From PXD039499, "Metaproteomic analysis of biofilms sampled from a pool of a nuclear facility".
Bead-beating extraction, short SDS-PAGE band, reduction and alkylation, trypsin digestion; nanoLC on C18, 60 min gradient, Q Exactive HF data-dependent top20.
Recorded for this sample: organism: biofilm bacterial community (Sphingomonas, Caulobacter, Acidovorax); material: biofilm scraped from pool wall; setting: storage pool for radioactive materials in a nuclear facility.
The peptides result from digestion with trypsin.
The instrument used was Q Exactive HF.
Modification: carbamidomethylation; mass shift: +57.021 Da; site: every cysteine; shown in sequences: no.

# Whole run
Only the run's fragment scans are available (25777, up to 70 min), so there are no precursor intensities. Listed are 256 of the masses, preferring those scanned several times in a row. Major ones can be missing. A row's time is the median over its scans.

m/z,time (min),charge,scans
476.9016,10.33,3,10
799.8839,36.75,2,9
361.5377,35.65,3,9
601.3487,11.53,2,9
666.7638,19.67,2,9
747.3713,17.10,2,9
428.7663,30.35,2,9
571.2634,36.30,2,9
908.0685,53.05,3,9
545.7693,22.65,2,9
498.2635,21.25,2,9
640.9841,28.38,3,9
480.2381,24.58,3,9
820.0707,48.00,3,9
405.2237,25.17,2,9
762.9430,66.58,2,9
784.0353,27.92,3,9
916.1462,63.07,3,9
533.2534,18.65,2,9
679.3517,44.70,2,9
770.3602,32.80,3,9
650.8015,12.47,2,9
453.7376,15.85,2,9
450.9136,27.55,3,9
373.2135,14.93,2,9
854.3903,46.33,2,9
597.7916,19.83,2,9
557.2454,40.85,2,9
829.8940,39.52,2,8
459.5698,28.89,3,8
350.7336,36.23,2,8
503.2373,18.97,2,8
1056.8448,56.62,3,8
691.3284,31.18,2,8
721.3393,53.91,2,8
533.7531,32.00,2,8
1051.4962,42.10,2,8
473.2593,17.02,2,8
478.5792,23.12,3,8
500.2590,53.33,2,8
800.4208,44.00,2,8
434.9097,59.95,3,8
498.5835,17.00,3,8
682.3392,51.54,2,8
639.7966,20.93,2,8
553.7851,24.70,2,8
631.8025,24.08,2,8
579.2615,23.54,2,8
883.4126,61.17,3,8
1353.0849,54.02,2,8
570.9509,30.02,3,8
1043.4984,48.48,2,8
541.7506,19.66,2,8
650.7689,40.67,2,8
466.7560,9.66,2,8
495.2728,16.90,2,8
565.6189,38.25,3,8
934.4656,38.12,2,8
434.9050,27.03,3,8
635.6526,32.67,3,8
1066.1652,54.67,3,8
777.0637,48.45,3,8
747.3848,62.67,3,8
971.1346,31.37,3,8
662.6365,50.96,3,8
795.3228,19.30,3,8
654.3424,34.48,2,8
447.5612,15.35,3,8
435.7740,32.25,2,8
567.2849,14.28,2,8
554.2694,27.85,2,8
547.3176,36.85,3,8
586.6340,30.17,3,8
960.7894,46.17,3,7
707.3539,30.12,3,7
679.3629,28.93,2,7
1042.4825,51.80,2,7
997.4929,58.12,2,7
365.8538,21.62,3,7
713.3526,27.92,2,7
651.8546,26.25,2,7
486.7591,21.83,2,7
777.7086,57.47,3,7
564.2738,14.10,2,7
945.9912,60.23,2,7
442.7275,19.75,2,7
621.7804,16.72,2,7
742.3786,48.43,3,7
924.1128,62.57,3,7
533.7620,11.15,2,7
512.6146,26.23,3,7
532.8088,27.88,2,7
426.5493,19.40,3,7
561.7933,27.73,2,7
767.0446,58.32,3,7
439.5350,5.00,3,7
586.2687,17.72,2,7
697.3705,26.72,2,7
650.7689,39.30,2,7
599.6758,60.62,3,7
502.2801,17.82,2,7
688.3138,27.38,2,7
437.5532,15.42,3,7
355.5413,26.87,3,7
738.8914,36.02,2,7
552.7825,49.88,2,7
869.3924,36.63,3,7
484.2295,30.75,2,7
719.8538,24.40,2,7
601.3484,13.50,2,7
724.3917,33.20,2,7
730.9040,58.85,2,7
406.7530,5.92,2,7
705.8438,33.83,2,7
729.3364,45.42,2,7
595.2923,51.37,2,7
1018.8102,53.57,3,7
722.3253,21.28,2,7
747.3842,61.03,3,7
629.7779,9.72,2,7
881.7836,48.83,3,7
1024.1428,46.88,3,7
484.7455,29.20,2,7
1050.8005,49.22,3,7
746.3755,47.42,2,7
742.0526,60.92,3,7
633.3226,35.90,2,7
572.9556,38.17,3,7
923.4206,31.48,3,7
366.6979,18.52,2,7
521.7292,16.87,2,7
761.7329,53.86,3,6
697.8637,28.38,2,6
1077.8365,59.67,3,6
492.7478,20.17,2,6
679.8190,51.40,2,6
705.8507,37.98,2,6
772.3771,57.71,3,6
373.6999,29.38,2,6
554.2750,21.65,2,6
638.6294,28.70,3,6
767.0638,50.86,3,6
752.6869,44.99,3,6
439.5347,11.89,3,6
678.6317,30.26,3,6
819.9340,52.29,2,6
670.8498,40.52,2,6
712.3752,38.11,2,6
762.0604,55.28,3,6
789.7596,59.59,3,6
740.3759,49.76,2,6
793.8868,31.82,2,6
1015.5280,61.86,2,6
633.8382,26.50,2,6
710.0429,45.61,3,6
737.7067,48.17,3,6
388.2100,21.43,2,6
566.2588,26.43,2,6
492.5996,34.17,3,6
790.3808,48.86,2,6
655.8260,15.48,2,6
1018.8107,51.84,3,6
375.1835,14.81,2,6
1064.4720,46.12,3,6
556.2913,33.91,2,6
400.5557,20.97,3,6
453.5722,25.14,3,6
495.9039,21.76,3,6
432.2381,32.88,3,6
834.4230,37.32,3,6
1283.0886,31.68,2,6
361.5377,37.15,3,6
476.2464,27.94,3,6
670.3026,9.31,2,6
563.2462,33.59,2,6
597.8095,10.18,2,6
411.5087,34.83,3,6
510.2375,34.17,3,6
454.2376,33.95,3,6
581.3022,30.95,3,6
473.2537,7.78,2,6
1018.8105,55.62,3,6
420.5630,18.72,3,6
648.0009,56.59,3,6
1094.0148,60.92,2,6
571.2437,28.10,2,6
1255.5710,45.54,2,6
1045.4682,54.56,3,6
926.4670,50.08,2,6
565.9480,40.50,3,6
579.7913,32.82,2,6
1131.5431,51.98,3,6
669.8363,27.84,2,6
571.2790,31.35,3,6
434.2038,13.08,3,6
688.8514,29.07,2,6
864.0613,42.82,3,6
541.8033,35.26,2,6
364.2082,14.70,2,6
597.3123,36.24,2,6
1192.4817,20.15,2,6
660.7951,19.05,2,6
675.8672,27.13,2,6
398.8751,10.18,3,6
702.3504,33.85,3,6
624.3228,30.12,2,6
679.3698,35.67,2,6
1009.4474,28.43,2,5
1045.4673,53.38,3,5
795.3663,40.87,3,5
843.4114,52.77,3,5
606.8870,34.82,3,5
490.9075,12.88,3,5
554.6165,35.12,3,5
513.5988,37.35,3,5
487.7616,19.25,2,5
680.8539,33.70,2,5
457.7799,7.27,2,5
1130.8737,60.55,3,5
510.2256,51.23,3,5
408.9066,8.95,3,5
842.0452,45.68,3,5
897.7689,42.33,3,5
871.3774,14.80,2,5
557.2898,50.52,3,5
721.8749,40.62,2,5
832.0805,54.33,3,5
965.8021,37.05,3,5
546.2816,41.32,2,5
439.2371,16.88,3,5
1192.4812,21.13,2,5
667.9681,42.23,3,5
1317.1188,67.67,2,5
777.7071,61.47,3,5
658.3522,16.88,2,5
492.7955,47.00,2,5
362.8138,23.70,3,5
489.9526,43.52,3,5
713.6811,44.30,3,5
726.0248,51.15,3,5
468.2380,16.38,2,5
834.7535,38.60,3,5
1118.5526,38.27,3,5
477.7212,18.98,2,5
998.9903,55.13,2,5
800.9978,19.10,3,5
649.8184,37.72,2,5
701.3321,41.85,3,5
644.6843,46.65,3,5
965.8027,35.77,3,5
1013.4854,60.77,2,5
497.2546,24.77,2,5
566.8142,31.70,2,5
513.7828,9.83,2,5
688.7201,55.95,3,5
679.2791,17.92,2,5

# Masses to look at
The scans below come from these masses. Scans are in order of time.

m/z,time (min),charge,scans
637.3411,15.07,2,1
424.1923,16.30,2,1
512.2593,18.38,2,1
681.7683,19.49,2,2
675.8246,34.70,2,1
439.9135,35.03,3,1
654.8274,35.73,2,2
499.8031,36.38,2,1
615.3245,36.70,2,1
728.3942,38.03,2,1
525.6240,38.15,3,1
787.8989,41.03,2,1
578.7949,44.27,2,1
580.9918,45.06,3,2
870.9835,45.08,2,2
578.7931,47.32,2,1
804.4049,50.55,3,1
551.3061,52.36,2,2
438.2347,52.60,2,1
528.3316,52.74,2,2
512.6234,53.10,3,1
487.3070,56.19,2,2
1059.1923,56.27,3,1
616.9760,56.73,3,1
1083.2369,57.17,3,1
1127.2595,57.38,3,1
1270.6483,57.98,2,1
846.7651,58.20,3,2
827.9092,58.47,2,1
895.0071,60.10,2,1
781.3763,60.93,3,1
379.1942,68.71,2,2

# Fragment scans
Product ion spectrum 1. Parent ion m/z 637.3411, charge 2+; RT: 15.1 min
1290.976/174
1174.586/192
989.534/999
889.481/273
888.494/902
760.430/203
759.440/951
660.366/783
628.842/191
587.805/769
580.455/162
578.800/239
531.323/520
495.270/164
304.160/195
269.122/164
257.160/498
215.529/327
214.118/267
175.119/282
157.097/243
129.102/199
Explained peaks: y8+ at 989.534; y6+ at 759.440; y5+ at 660.366; y11++ at 587.805; y4+ at 531.323; y1+ at 175.119; b3+ at 214.118; b2+ at 157.097; y11-H2O++ at 578.800; a2+ at 129.102; y2+ at 304.160; y11+ at 1174.586; y8++ at 495.270
Likeliest peptide: VGGATEVEVKER, probability 99%

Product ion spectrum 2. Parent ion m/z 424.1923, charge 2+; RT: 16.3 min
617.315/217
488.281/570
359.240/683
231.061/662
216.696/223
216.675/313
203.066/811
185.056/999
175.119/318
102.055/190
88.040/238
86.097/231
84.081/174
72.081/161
Explained peaks: a2+ at 203.066; y3+ at 359.240; b2+ at 231.061; y4+ at 488.281; y1+ at 175.119; a1+ at 88.040; imm L/I at 86.097; y5+ at 617.315; imm E at 102.055
Likeliest peptide: DDEEALR, probability 98%

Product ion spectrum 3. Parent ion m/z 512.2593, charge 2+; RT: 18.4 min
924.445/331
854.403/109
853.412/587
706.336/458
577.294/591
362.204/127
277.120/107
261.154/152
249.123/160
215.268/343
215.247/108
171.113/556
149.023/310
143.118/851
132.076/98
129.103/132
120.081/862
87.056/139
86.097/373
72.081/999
Explained peaks: imm V at 72.081; imm F at 120.081; a2+ at 143.118; y6+ at 577.294; y8+ at 853.412; b2+ at 171.113; y7+ at 706.336; y9+ at 924.445; FE-CO internal at 249.123; y3+ at 261.154; imm N at 87.056; y1-H2O+ at 129.103; y4+ at 362.204; FE internal at 277.120
Likeliest peptide: VAFENTTGGK, probability 99%

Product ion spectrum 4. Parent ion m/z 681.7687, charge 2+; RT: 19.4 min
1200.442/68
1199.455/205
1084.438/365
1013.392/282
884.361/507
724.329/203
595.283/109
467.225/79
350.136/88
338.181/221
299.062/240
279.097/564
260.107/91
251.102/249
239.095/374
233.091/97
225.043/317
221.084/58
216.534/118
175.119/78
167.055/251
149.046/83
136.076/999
Explained peaks: imm Y at 136.076; b2+ at 279.097; y6+ at 884.361; y8+ at 1084.438; y7+ at 1013.392; a2+ at 251.102; y2+ at 338.181; y9+ at 1199.455; y5+ at 724.329; y4+ at 595.283; b3+ at 350.136; y3+ at 467.225; y1+ at 175.119
Likeliest peptide: YDAECEQEYR, probability 99%

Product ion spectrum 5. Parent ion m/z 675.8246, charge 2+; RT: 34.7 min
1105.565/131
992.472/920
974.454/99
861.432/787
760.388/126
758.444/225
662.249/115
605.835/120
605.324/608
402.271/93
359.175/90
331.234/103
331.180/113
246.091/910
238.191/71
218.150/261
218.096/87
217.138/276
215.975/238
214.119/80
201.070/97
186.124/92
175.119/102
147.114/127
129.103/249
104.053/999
Explained peaks: imm M at 104.053; y9+ at 992.472; b3+ at 246.091; y8+ at 861.432; y2+ at 218.150; y1-H2O+ at 129.103; y10+ at 1105.565; y1+ at 147.114; y7+ at 760.388; a4+ at 331.180; y3+ at 331.234; y9-H2O+ at 974.454; y4+ at 402.271; b4+ at 359.175; a3+ at 218.096
Likeliest peptide: GGMIMTNDEAIAK, probability 99%

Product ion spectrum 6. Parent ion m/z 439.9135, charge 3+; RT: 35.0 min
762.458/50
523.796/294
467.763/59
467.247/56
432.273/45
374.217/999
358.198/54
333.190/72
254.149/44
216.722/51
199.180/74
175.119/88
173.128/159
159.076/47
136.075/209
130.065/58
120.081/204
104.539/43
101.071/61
Explained peaks: y6++ at 374.217; y9++ at 523.796; imm F at 120.081; y1+ at 175.119; y8++ at 467.247; b2+ at 159.076; y3+ at 432.273; b3-H2O+ at 254.149
Likeliest peptide: ASILADPAFTRR, probability 99%

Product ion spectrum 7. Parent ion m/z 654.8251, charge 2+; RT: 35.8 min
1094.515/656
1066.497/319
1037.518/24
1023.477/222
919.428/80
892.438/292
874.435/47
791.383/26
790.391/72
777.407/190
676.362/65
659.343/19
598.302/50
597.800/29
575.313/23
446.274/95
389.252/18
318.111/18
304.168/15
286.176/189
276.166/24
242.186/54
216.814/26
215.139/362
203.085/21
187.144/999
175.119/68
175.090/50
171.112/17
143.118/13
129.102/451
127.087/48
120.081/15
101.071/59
Explained peaks: a2+ at 187.144; y10+ at 1094.515; b2+ at 215.139; y8+ at 892.438; y9+ at 1023.477; y7+ at 777.407; b3+ at 286.176; y4+ at 446.274; y1+ at 175.119; y6+ at 676.362; AM-CO internal at 175.090; y2+ at 276.166; y5+ at 575.313; AM internal at 203.085; AMD internal at 318.111; y3+ at 389.252; GL internal at 171.112; GL-CO internal at 143.118
Likeliest peptide: TIAMDTTEGLTR, probability 99%

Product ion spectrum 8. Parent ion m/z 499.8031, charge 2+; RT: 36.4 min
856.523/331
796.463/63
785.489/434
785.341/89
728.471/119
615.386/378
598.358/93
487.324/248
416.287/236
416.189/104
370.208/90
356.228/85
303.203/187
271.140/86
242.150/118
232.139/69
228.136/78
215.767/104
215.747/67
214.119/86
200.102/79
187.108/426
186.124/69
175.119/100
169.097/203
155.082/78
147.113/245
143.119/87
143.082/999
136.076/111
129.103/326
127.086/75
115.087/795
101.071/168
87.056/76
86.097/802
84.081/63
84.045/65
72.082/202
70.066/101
Explained peaks: b2+ at 143.082; imm L/I at 86.097; a2+ at 115.087; y8+ at 785.489; y6+ at 615.386; y9+ at 856.523; y1-H2O+ at 129.103; y5+ at 487.324; y1+ at 147.113; y4+ at 416.287; imm V at 72.082; y3+ at 303.203; imm Q at 101.071; y7+ at 728.471; LQ internal at 242.150; y6-NH3+ at 598.358; AGLQ internal at 370.208; b4+ at 271.140; b3+ at 214.119; y7-NH3++ at 356.228; QA internal at 200.102; a3+ at 186.124; imm Q-NH3 at 84.045; imm K-NH3 at 84.081
Likeliest peptide: AAAGLQALGVK, probability 99%

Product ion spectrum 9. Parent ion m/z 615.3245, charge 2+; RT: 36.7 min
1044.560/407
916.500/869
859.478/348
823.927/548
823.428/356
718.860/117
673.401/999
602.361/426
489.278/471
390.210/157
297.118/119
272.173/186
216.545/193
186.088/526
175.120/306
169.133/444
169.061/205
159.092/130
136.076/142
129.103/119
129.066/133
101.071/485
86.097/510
Explained peaks: y6+ at 673.401; y8+ at 916.500; b2+ at 186.088; imm L/I at 86.097; imm Q at 101.071; y4+ at 489.278; y5+ at 602.361; y9+ at 1044.560; y7+ at 859.478; y1+ at 175.120; b2-NH3+ at 169.061; y3+ at 390.210; imm W at 159.092; b3-NH3+ at 297.118
Likeliest peptide: GQQGWAIVNTR, probability 99%

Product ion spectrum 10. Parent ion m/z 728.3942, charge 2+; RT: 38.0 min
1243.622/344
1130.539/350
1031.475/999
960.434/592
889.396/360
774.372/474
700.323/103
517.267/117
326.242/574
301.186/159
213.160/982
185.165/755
Explained peaks: y11+ at 1031.475; b2+ at 213.160; a2+ at 185.165; y10+ at 960.434; b3+ at 326.242; y8+ at 774.372; y9+ at 889.396; y12+ at 1130.539; y13+ at 1243.622; y5+ at 517.267; y7-NH3+ at 700.323
Likeliest peptide: VILVAADGEAAEAAR, probability 99%

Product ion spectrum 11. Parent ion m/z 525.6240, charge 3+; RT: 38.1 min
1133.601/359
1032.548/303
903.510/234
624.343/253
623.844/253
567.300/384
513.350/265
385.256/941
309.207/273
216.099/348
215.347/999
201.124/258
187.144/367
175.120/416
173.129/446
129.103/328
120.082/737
Explained peaks: y3+ at 385.256; imm F at 120.082; a2+ at 173.129; y1+ at 175.120; y9++ at 567.300; y9+ at 1133.601; SGA internal at 216.099; y8+ at 1032.548; y4+ at 513.350; b2+ at 201.124; y10++ 13C at 624.343; y10++ at 623.844; y7+ at 903.510
Likeliest peptide: LSGALTEDQFKPLR, probability 99%

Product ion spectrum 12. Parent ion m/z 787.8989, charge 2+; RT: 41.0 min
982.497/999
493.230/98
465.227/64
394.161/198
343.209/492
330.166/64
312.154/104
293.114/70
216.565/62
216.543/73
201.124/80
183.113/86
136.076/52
Explained peaks: y9+ at 982.497; y3+ at 343.209; TEY internal at 394.161; b3-H2O+ at 312.154; b4+ at 493.230; b2-H2O+ at 183.113; b2+ at 201.124; EY internal at 293.114; b3+ at 330.166; imm Y at 136.076
Likeliest peptide: VTEYVPQDIADPAR selected as M+1, probability 90%

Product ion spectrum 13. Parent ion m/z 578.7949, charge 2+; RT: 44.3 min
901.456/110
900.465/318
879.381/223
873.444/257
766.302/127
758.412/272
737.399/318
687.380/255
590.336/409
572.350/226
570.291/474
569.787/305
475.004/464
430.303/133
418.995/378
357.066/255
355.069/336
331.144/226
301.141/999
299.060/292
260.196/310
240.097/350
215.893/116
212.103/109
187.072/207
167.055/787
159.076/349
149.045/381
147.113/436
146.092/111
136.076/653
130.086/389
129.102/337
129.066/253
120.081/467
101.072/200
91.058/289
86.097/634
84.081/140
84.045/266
Explained peaks: imm Y at 136.076; imm L/I at 86.097; imm F at 120.081; y1+ at 147.113; y5+ at 590.336; y1-NH3+ at 130.086; b2-NH3+ at 240.097; y1-H2O+ at 129.102; y7+ at 900.465; y6+ at 737.399; y2+ at 260.196; precursor-H2O++ at 569.787; imm Q-NH3 at 84.045; CGI internal at 331.144; b7-H2O+ at 879.381; a1+ at 101.072; imm K-NH3 at 84.081; y4+ at 430.303; b6-H2O+ at 766.302
Likeliest peptide: QQYFCGILK, probability 99%

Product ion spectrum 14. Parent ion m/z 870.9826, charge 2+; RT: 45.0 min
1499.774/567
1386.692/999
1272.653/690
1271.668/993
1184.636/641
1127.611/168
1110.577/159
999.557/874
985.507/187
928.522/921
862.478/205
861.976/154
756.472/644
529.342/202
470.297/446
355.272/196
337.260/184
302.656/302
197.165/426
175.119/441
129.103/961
Explained peaks: y14+ at 1386.692; y13+ at 1271.668; y9+ at 928.522; y10+ at 999.557; y7+ at 756.472; y12+ at 1184.636; y15+ at 1499.774; b4+ at 470.297; y1+ at 175.119; precursor-NH3++ at 862.478; y5+ at 529.342; b3+ at 355.272; b10+ at 985.507; b3-H2O+ at 337.260; y11+ at 1127.611; y11-NH3+ at 1110.577; precursor-H2O++ at 861.976
Likeliest peptide: KLLDSGQAGDNIGALIR, probability 99%

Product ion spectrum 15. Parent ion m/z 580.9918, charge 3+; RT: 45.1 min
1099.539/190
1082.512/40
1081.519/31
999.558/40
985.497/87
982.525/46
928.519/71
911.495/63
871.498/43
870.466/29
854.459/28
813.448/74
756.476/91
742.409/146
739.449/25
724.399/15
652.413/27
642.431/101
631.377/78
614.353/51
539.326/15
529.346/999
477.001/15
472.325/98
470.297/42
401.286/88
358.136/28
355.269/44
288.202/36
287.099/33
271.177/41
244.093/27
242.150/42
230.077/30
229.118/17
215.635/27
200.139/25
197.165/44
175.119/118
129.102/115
Same neutral mass as scan 14, at another charge and at about the same time. The peaks in common include that scan's b3+, b4+, b10+, y1+, y5+, y7+, y9+ and y10+.
Explained peaks: y5+ at 529.346; b11+ at 1099.539; b7+ at 742.409; y1+ at 175.119; y6+ at 642.431; y4+ at 472.325; y7+ at 756.476; y3+ at 401.286; b10+ at 985.497; b8+ at 813.448; y9+ at 928.519; y9-NH3+ at 911.495; b6+ at 614.353; y10-NH3+ at 982.525; b3+ at 355.269; y8+ at 871.498; IGA internal at 242.150; b4+ at 470.297; y2-NH3+ at 271.177; b11-NH3+ at 1082.512; y10+ at 999.558; y2+ at 288.202; GDN internal at 287.099; b11-H2O+ at 1081.519; DN internal at 230.077; b9+ at 870.466; AGDN internal at 358.136; AGD internal at 244.093; y7-NH3+ at 739.449; LD internal at 229.118; b5-H2O+ at 539.326; b7-H2O+ at 724.399
Likeliest peptide: KLLDSGQAGDNIGALIR, probability 99%

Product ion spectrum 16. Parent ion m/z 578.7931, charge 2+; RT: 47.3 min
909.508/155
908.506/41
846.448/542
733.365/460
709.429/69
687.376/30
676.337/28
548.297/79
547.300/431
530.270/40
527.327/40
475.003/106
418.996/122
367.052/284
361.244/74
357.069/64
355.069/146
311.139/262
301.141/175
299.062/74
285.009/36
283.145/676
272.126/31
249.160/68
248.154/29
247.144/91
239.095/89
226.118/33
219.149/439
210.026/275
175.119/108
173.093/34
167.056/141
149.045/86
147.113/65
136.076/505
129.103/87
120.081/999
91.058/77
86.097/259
Explained peaks: imm F at 120.081; a2+ at 283.145; y7+ at 846.448; imm Y at 136.076; y6+ at 733.365; y4+ at 547.300; b2+ at 311.139; imm L/I at 86.097; y1+ at 175.119; y4-NH3+ at 530.270; PQ internal at 226.118; y5+ at 676.337
Likeliest peptide: FYLGEPQFR, probability 99%

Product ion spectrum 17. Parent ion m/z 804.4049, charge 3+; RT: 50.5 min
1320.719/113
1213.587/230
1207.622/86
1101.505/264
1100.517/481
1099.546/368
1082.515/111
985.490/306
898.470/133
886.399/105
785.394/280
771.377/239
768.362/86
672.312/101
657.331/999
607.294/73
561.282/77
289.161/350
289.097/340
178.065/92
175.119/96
Explained peaks: y6+ at 657.331; b10+ at 1100.517; y10+ at 1099.546; y2+ at 289.161; b9+ at 985.490; y7+ at 785.394; b7+ at 771.377; b11+ at 1213.587; y8+ at 898.470; y10-NH3+ at 1082.515; b8+ at 886.399; b6+ at 672.312; y1+ at 175.119; y7-NH3+ at 768.362; b11++ at 607.294
Likeliest peptide: SHQGYVVDVDLVNSIQPGVDNR, probability 99%

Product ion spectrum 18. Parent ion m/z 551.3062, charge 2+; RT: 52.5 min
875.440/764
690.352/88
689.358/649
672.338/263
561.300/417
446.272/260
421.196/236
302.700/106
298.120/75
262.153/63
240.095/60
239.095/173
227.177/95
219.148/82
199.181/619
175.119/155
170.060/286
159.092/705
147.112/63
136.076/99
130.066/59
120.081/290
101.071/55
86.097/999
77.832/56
Explained peaks: imm L/I at 86.097; y7+ at 875.440; imm W at 159.092; y6+ at 689.358; a2+ at 199.181; y5+ at 561.300; y6-NH3+ at 672.338; y4+ at 446.272; y1+ at 175.119; b2+ at 227.177; y2+ at 262.153; imm Q at 101.071
Likeliest peptide: LLWQDALSR, probability 99%

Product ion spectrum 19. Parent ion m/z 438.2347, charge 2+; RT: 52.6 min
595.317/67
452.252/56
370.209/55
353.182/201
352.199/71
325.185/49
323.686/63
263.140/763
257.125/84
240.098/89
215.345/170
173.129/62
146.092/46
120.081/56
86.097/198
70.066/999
Explained peaks: b3+ at 353.182; imm L/I at 86.097; b2+ at 240.098; y4+ at 452.252; imm F at 120.081; a3+ at 325.185
Likeliest peptide: [Gln->pyro-Glu]-QQLAAFSK, probability 90%

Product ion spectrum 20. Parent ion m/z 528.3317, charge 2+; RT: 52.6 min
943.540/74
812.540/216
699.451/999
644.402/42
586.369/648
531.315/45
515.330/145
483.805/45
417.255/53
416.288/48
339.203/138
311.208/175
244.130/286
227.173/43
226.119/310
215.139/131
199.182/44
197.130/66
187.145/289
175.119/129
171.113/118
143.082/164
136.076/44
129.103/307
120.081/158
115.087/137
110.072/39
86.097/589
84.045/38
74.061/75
Explained peaks: y6+ at 699.451; y5+ at 586.369; imm L/I at 86.097; b3-H2O+ at 226.119; TI-CO internal at 187.145; b3+ at 244.130; y7+ at 812.540; b2+ at 143.082; y4+ at 515.330; b4-H2O+ at 339.203; a2+ at 115.087; TI internal at 215.139; y1+ at 175.119; imm T at 74.061; TI-H2O internal at 197.130; y9-H2O++ at 483.805
Likeliest peptide: AATIIANILR, probability 99%

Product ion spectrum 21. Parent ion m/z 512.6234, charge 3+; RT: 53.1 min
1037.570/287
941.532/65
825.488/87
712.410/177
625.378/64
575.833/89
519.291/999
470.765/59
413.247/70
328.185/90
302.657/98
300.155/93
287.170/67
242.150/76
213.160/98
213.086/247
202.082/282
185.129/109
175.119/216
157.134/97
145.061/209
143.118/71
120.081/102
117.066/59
Explained peaks: y9++ at 519.291; y9+ at 1037.570; b3+ at 202.082; PD internal at 213.086; y1+ at 175.119; b2+ at 145.061; y6+ at 712.410; LA internal at 185.129; LA-CO internal at 157.134; y10++ at 575.833; y7+ at 825.488; GLA internal at 242.150; y7++ at 413.247; y5+ at 625.378; a2+ at 117.066; y8++ at 470.765
Likeliest peptide: SGGLALPDLSHITVR, probability 99%

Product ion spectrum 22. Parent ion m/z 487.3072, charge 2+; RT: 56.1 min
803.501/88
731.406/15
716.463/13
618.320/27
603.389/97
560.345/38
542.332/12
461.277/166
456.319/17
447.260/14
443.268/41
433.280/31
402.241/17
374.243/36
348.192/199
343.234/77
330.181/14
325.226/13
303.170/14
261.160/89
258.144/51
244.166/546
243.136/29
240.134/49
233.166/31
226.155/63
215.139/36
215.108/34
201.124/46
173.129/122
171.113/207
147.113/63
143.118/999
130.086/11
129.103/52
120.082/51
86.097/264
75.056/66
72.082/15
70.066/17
Explained peaks: a2+ at 143.118; y2+ at 244.166; imm L/I at 86.097; b2+ at 171.113; SLF internal at 348.192; ISLF internal at 461.277; IS-CO internal at 173.129; y5+ at 603.389; LF internal at 261.160; y7+ at 803.501; y3+ at 343.234; y2-H2O+ at 226.155; y1+ at 147.113; y1-H2O+ at 129.103; imm F at 120.082; b3+ at 258.144; b3-H2O+ at 240.134; IS internal at 201.124; LFL internal at 374.243; LF-CO internal at 233.166; imm P at 70.066; y4+ at 456.319; imm V at 72.082; SLF-H2O internal at 330.181; y3-H2O+ at 325.226; y6+ at 716.463; y1-NH3+ at 130.086
Likeliest peptide: GISLFLVPK, probability 99%

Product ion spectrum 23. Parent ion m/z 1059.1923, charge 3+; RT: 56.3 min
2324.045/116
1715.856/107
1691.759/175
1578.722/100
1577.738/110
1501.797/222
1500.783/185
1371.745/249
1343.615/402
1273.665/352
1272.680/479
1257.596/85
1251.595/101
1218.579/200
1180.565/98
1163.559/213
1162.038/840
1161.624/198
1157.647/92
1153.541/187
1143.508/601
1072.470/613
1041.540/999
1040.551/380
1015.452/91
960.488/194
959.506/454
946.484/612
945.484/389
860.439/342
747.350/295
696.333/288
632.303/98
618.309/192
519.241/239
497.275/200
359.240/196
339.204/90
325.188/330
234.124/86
Explained peaks: y21++ at 1162.038; y10+ at 1072.470; y11+ at 1143.508; y13+ at 1343.615; PIN internal at 325.188; y6+ at 696.333; PINTA internal at 497.275; y22++ at 1218.579; y16+ at 1691.759; y15+ at 1577.738; PENYK internal at 632.303; y9+ at 1015.452; b4+ at 339.204
Likeliest peptide: LGAPINTAIPENYKNSFSLAGGFDYAATDR selected as M+2, probability 90%

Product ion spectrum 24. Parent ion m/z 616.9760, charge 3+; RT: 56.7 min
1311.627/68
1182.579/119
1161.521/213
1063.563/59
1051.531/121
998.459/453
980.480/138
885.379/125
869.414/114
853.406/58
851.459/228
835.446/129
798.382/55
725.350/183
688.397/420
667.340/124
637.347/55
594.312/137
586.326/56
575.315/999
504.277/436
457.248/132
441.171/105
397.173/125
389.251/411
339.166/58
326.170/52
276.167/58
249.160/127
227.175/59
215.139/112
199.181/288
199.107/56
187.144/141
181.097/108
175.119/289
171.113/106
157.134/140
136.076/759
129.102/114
Explained peaks: y5+ at 575.315; imm Y at 136.076; b9+ at 998.459; y4+ at 504.277; y6+ at 688.397; y3+ at 389.251; y1+ at 175.119; a2+ at 199.181; y7+ at 851.459; b10+ at 1161.521; LT-CO internal at 187.144; b6+ at 667.340; y9+ at 1051.531; y10+ at 1182.579; b8+ at 869.414; LT internal at 215.139; SSHE internal at 441.171; y11+ at 1311.627; b2+ at 227.175; y2+ at 276.167; b7+ at 798.382
Likeliest peptide: ILSSHEMAEYLADLTR, probability 99%

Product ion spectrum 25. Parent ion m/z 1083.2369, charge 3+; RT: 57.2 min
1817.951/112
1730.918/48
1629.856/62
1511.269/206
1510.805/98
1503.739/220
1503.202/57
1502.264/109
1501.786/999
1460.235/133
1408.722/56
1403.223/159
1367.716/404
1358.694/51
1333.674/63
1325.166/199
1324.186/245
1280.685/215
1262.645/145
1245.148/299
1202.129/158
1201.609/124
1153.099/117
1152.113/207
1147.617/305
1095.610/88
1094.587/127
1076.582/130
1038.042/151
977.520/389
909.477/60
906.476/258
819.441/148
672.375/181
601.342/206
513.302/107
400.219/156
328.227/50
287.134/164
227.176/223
Explained peaks: nothing assigned
Likeliest peptide: unassigned

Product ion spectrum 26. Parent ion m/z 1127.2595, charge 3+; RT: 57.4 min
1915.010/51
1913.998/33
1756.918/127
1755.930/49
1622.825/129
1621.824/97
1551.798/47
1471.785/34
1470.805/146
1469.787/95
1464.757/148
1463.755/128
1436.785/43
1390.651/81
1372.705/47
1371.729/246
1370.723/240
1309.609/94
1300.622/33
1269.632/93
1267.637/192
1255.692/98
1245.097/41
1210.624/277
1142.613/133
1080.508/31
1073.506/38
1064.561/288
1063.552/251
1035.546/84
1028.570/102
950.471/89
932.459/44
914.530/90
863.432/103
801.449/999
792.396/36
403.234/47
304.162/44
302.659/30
Explained peaks: y7+ at 801.449; b10+ 13C at 1064.561; b11+ at 1210.624; b10+ at 1063.552; y12+ 13C at 1371.729; y12+ at 1370.723; b12+ at 1267.637; b14+ 13C at 1464.757; y10+ at 1142.613; b16+ 13C at 1622.825; b14+ at 1463.755; b8+ at 863.432; y9+ at 1028.570; y11+ at 1255.692; b16+ at 1621.824; y13+ at 1469.787; y8+ at 914.530; b9+ at 950.471; y18+ 13C at 1915.010; y16+ at 1755.930; y3+ at 403.234; b9-H2O+ at 932.459; y2+ at 304.162; b7+ at 792.396; y18+ at 1913.998
Likeliest peptide: RFVSSNTASIFGPVSAGTQVDLNNIPTSLVER selected as M+3, probability 99%

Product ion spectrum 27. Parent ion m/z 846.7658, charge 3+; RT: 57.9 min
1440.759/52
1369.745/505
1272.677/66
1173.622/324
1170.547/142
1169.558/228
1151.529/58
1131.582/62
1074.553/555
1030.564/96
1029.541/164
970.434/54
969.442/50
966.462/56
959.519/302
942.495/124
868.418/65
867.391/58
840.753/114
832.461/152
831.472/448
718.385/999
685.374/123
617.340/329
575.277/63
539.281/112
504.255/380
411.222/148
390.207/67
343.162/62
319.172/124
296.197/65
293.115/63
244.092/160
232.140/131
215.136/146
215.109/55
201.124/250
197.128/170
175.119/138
Explained peaks: y7+ at 718.385; y10+ at 1074.553; y13+ at 1369.745; y8+ at 831.472; y5+ at 504.255; y6+ at 617.340; y11+ at 1173.622; y9+ at 959.519; b2+ at 201.124; b11+ at 1169.558; PV internal at 197.128; DQ internal at 244.092; PVVD internal at 411.222; y1+ at 175.119; y2+ at 232.140; y9-NH3+ at 942.495; y3+ at 319.172; y13++ at 685.374; precursor-H2O+++ at 840.753; PVVDQ internal at 539.281; y4+ at 390.207; y12+ at 1272.677; PVV internal at 296.197; b6-H2O+ at 575.277; YE internal at 293.115; EVN internal at 343.162; b8-H2O+ at 867.391; b11-H2O+ at 1151.529; b9-H2O+ at 966.462; y14+ at 1440.759
Likeliest peptide: TVSSAFYEVNAPVVDQLTLNASGR, probability 99%

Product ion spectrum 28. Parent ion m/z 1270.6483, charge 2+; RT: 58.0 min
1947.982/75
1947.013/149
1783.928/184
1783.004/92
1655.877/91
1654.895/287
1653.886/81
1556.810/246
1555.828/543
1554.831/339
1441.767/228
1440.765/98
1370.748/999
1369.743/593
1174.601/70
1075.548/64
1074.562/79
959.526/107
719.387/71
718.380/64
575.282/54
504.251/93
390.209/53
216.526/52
Explained peaks: y13+ 13C at 1370.748; y13+ at 1369.743; y15+ 13C at 1555.828; y15+ at 1554.831; y16+ 13C at 1654.895; y14+ 13C at 1441.767; y9+ at 959.526; y14+ at 1440.765; y5+ at 504.251; y16+ at 1653.886; y10+ at 1074.562; y7+ 13C at 719.387; y7+ at 718.380; b6-H2O+ at 575.282; y4+ at 390.209
Likeliest peptide: TVSSAFYEVNAPVVDQLTLNASGR selected as M+2, probability 80% / TVSSAFYEVN[Deamidated]APVVDQLTLNASGR selected as M+1, probability 5%

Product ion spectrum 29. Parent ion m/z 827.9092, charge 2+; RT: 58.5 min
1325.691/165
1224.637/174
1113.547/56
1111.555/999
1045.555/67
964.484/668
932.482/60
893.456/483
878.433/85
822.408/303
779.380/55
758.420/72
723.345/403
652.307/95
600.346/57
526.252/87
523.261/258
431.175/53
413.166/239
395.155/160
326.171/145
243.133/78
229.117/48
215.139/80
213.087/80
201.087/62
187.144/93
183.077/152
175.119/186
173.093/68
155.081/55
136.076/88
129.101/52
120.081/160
Explained peaks: y10+ at 1111.555; y9+ at 964.484; y8+ at 893.456; y6+ at 723.345; y7+ at 822.408; y4+ at 523.261; b4-H2O+ at 413.166; y1+ at 175.119; y11+ at 1224.637; y12+ at 1325.691; imm F at 120.081; b2-H2O+ at 183.077; y5+ at 652.307; TL-CO internal at 187.144; imm Y at 136.076; b5-H2O+ at 526.252; TL internal at 215.139; a2+ at 173.093; b2+ at 201.087; b9+ at 932.482; b4+ at 431.175
Likeliest peptide: EAETLFAAVAEAYNR, probability 99%

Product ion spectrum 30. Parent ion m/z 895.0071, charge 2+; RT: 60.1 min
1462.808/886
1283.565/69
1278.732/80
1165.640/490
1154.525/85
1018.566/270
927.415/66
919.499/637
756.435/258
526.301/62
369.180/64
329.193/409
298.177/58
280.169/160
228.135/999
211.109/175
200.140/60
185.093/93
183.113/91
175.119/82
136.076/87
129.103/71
Explained peaks: b2+ at 228.135; y14+ at 1462.808; y9+ at 919.499; y11+ at 1165.640; y3+ at 329.193; y10+ at 1018.566; y8+ at 756.435; b2-NH3+ at 211.109; PS internal at 185.093; imm Y at 136.076; y1+ at 175.119; y12+ at 1278.732; a2+ at 200.140; PSI internal at 298.177
Likeliest peptide: LNVPSIFVYGGSILPGR, probability 99%

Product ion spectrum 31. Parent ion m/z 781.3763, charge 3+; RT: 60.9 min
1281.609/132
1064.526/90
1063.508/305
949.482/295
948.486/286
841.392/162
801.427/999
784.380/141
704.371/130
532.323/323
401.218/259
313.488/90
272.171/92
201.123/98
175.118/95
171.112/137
Explained peaks: y7+ at 801.427; y4+ at 532.323; y9+ at 1063.508; y8+ 13C at 949.482; y8+ at 948.486; y7++ at 401.218; b2+ at 171.112; y11+ at 1281.609; y6+ at 704.371; VT internal at 201.123; y1+ at 175.118; y2+ at 272.171
Likeliest peptide: AVTSVDGMTAQAFDFPGDFLPR, probability 90%

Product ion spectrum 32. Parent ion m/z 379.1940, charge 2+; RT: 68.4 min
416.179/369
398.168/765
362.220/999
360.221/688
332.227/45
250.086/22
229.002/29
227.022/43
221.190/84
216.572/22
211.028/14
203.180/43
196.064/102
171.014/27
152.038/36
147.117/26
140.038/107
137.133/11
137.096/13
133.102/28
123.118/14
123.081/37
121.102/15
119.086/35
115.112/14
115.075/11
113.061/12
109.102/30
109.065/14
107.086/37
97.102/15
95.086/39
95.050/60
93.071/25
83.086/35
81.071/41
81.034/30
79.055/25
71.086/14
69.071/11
Explained peaks: nothing assigned
Likeliest peptide: unknown

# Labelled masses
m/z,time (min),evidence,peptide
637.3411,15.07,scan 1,VGGATEVEVKER
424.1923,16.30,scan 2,DDEEALR
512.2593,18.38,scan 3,VAFENTTGGK
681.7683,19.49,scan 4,YDAECEQEYR
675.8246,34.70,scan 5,GGMIMTNDEAIAK
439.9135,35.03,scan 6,ASILADPAFTRR
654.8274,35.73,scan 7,TIAMDTTEGLTR
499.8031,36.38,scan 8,AAAGLQALGVK
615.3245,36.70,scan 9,GQQGWAIVNTR
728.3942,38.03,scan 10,VILVAADGEAAEAAR
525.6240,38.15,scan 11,LSGALTEDQFKPLR
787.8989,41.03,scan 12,VTEYVPQDIADPAR selected as M+1
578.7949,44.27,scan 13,QQYFCGILK
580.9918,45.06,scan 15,KLLDSGQAGDNIGALIR
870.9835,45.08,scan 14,KLLDSGQAGDNIGALIR
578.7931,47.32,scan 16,FYLGEPQFR
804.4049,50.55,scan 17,SHQGYVVDVDLVNSIQPGVDNR
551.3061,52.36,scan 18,LLWQDALSR
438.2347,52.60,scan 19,[Gln->pyro-Glu]-QQLAAFSK
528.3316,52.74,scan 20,AATIIANILR
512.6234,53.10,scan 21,SGGLALPDLSHITVR
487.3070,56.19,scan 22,GISLFLVPK
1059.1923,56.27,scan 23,LGAPINTAIPENYKNSFSLAGGFDYAATDR selected as M+2
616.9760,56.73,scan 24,ILSSHEMAEYLADLTR
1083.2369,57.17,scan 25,unassigned
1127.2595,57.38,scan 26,RFVSSNTASIFGPVSAGTQVDLNNIPTSLVER selected as M+3
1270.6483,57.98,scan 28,TVSSAFYEVNAPVVDQLTLNASGR selected as M+2 (uncertain)
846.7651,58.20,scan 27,TVSSAFYEVNAPVVDQLTLNASGR
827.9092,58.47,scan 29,EAETLFAAVAEAYNR
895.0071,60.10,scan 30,LNVPSIFVYGGSILPGR
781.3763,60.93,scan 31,AVTSVDGMTAQAFDFPGDFLPR
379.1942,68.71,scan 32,unassigned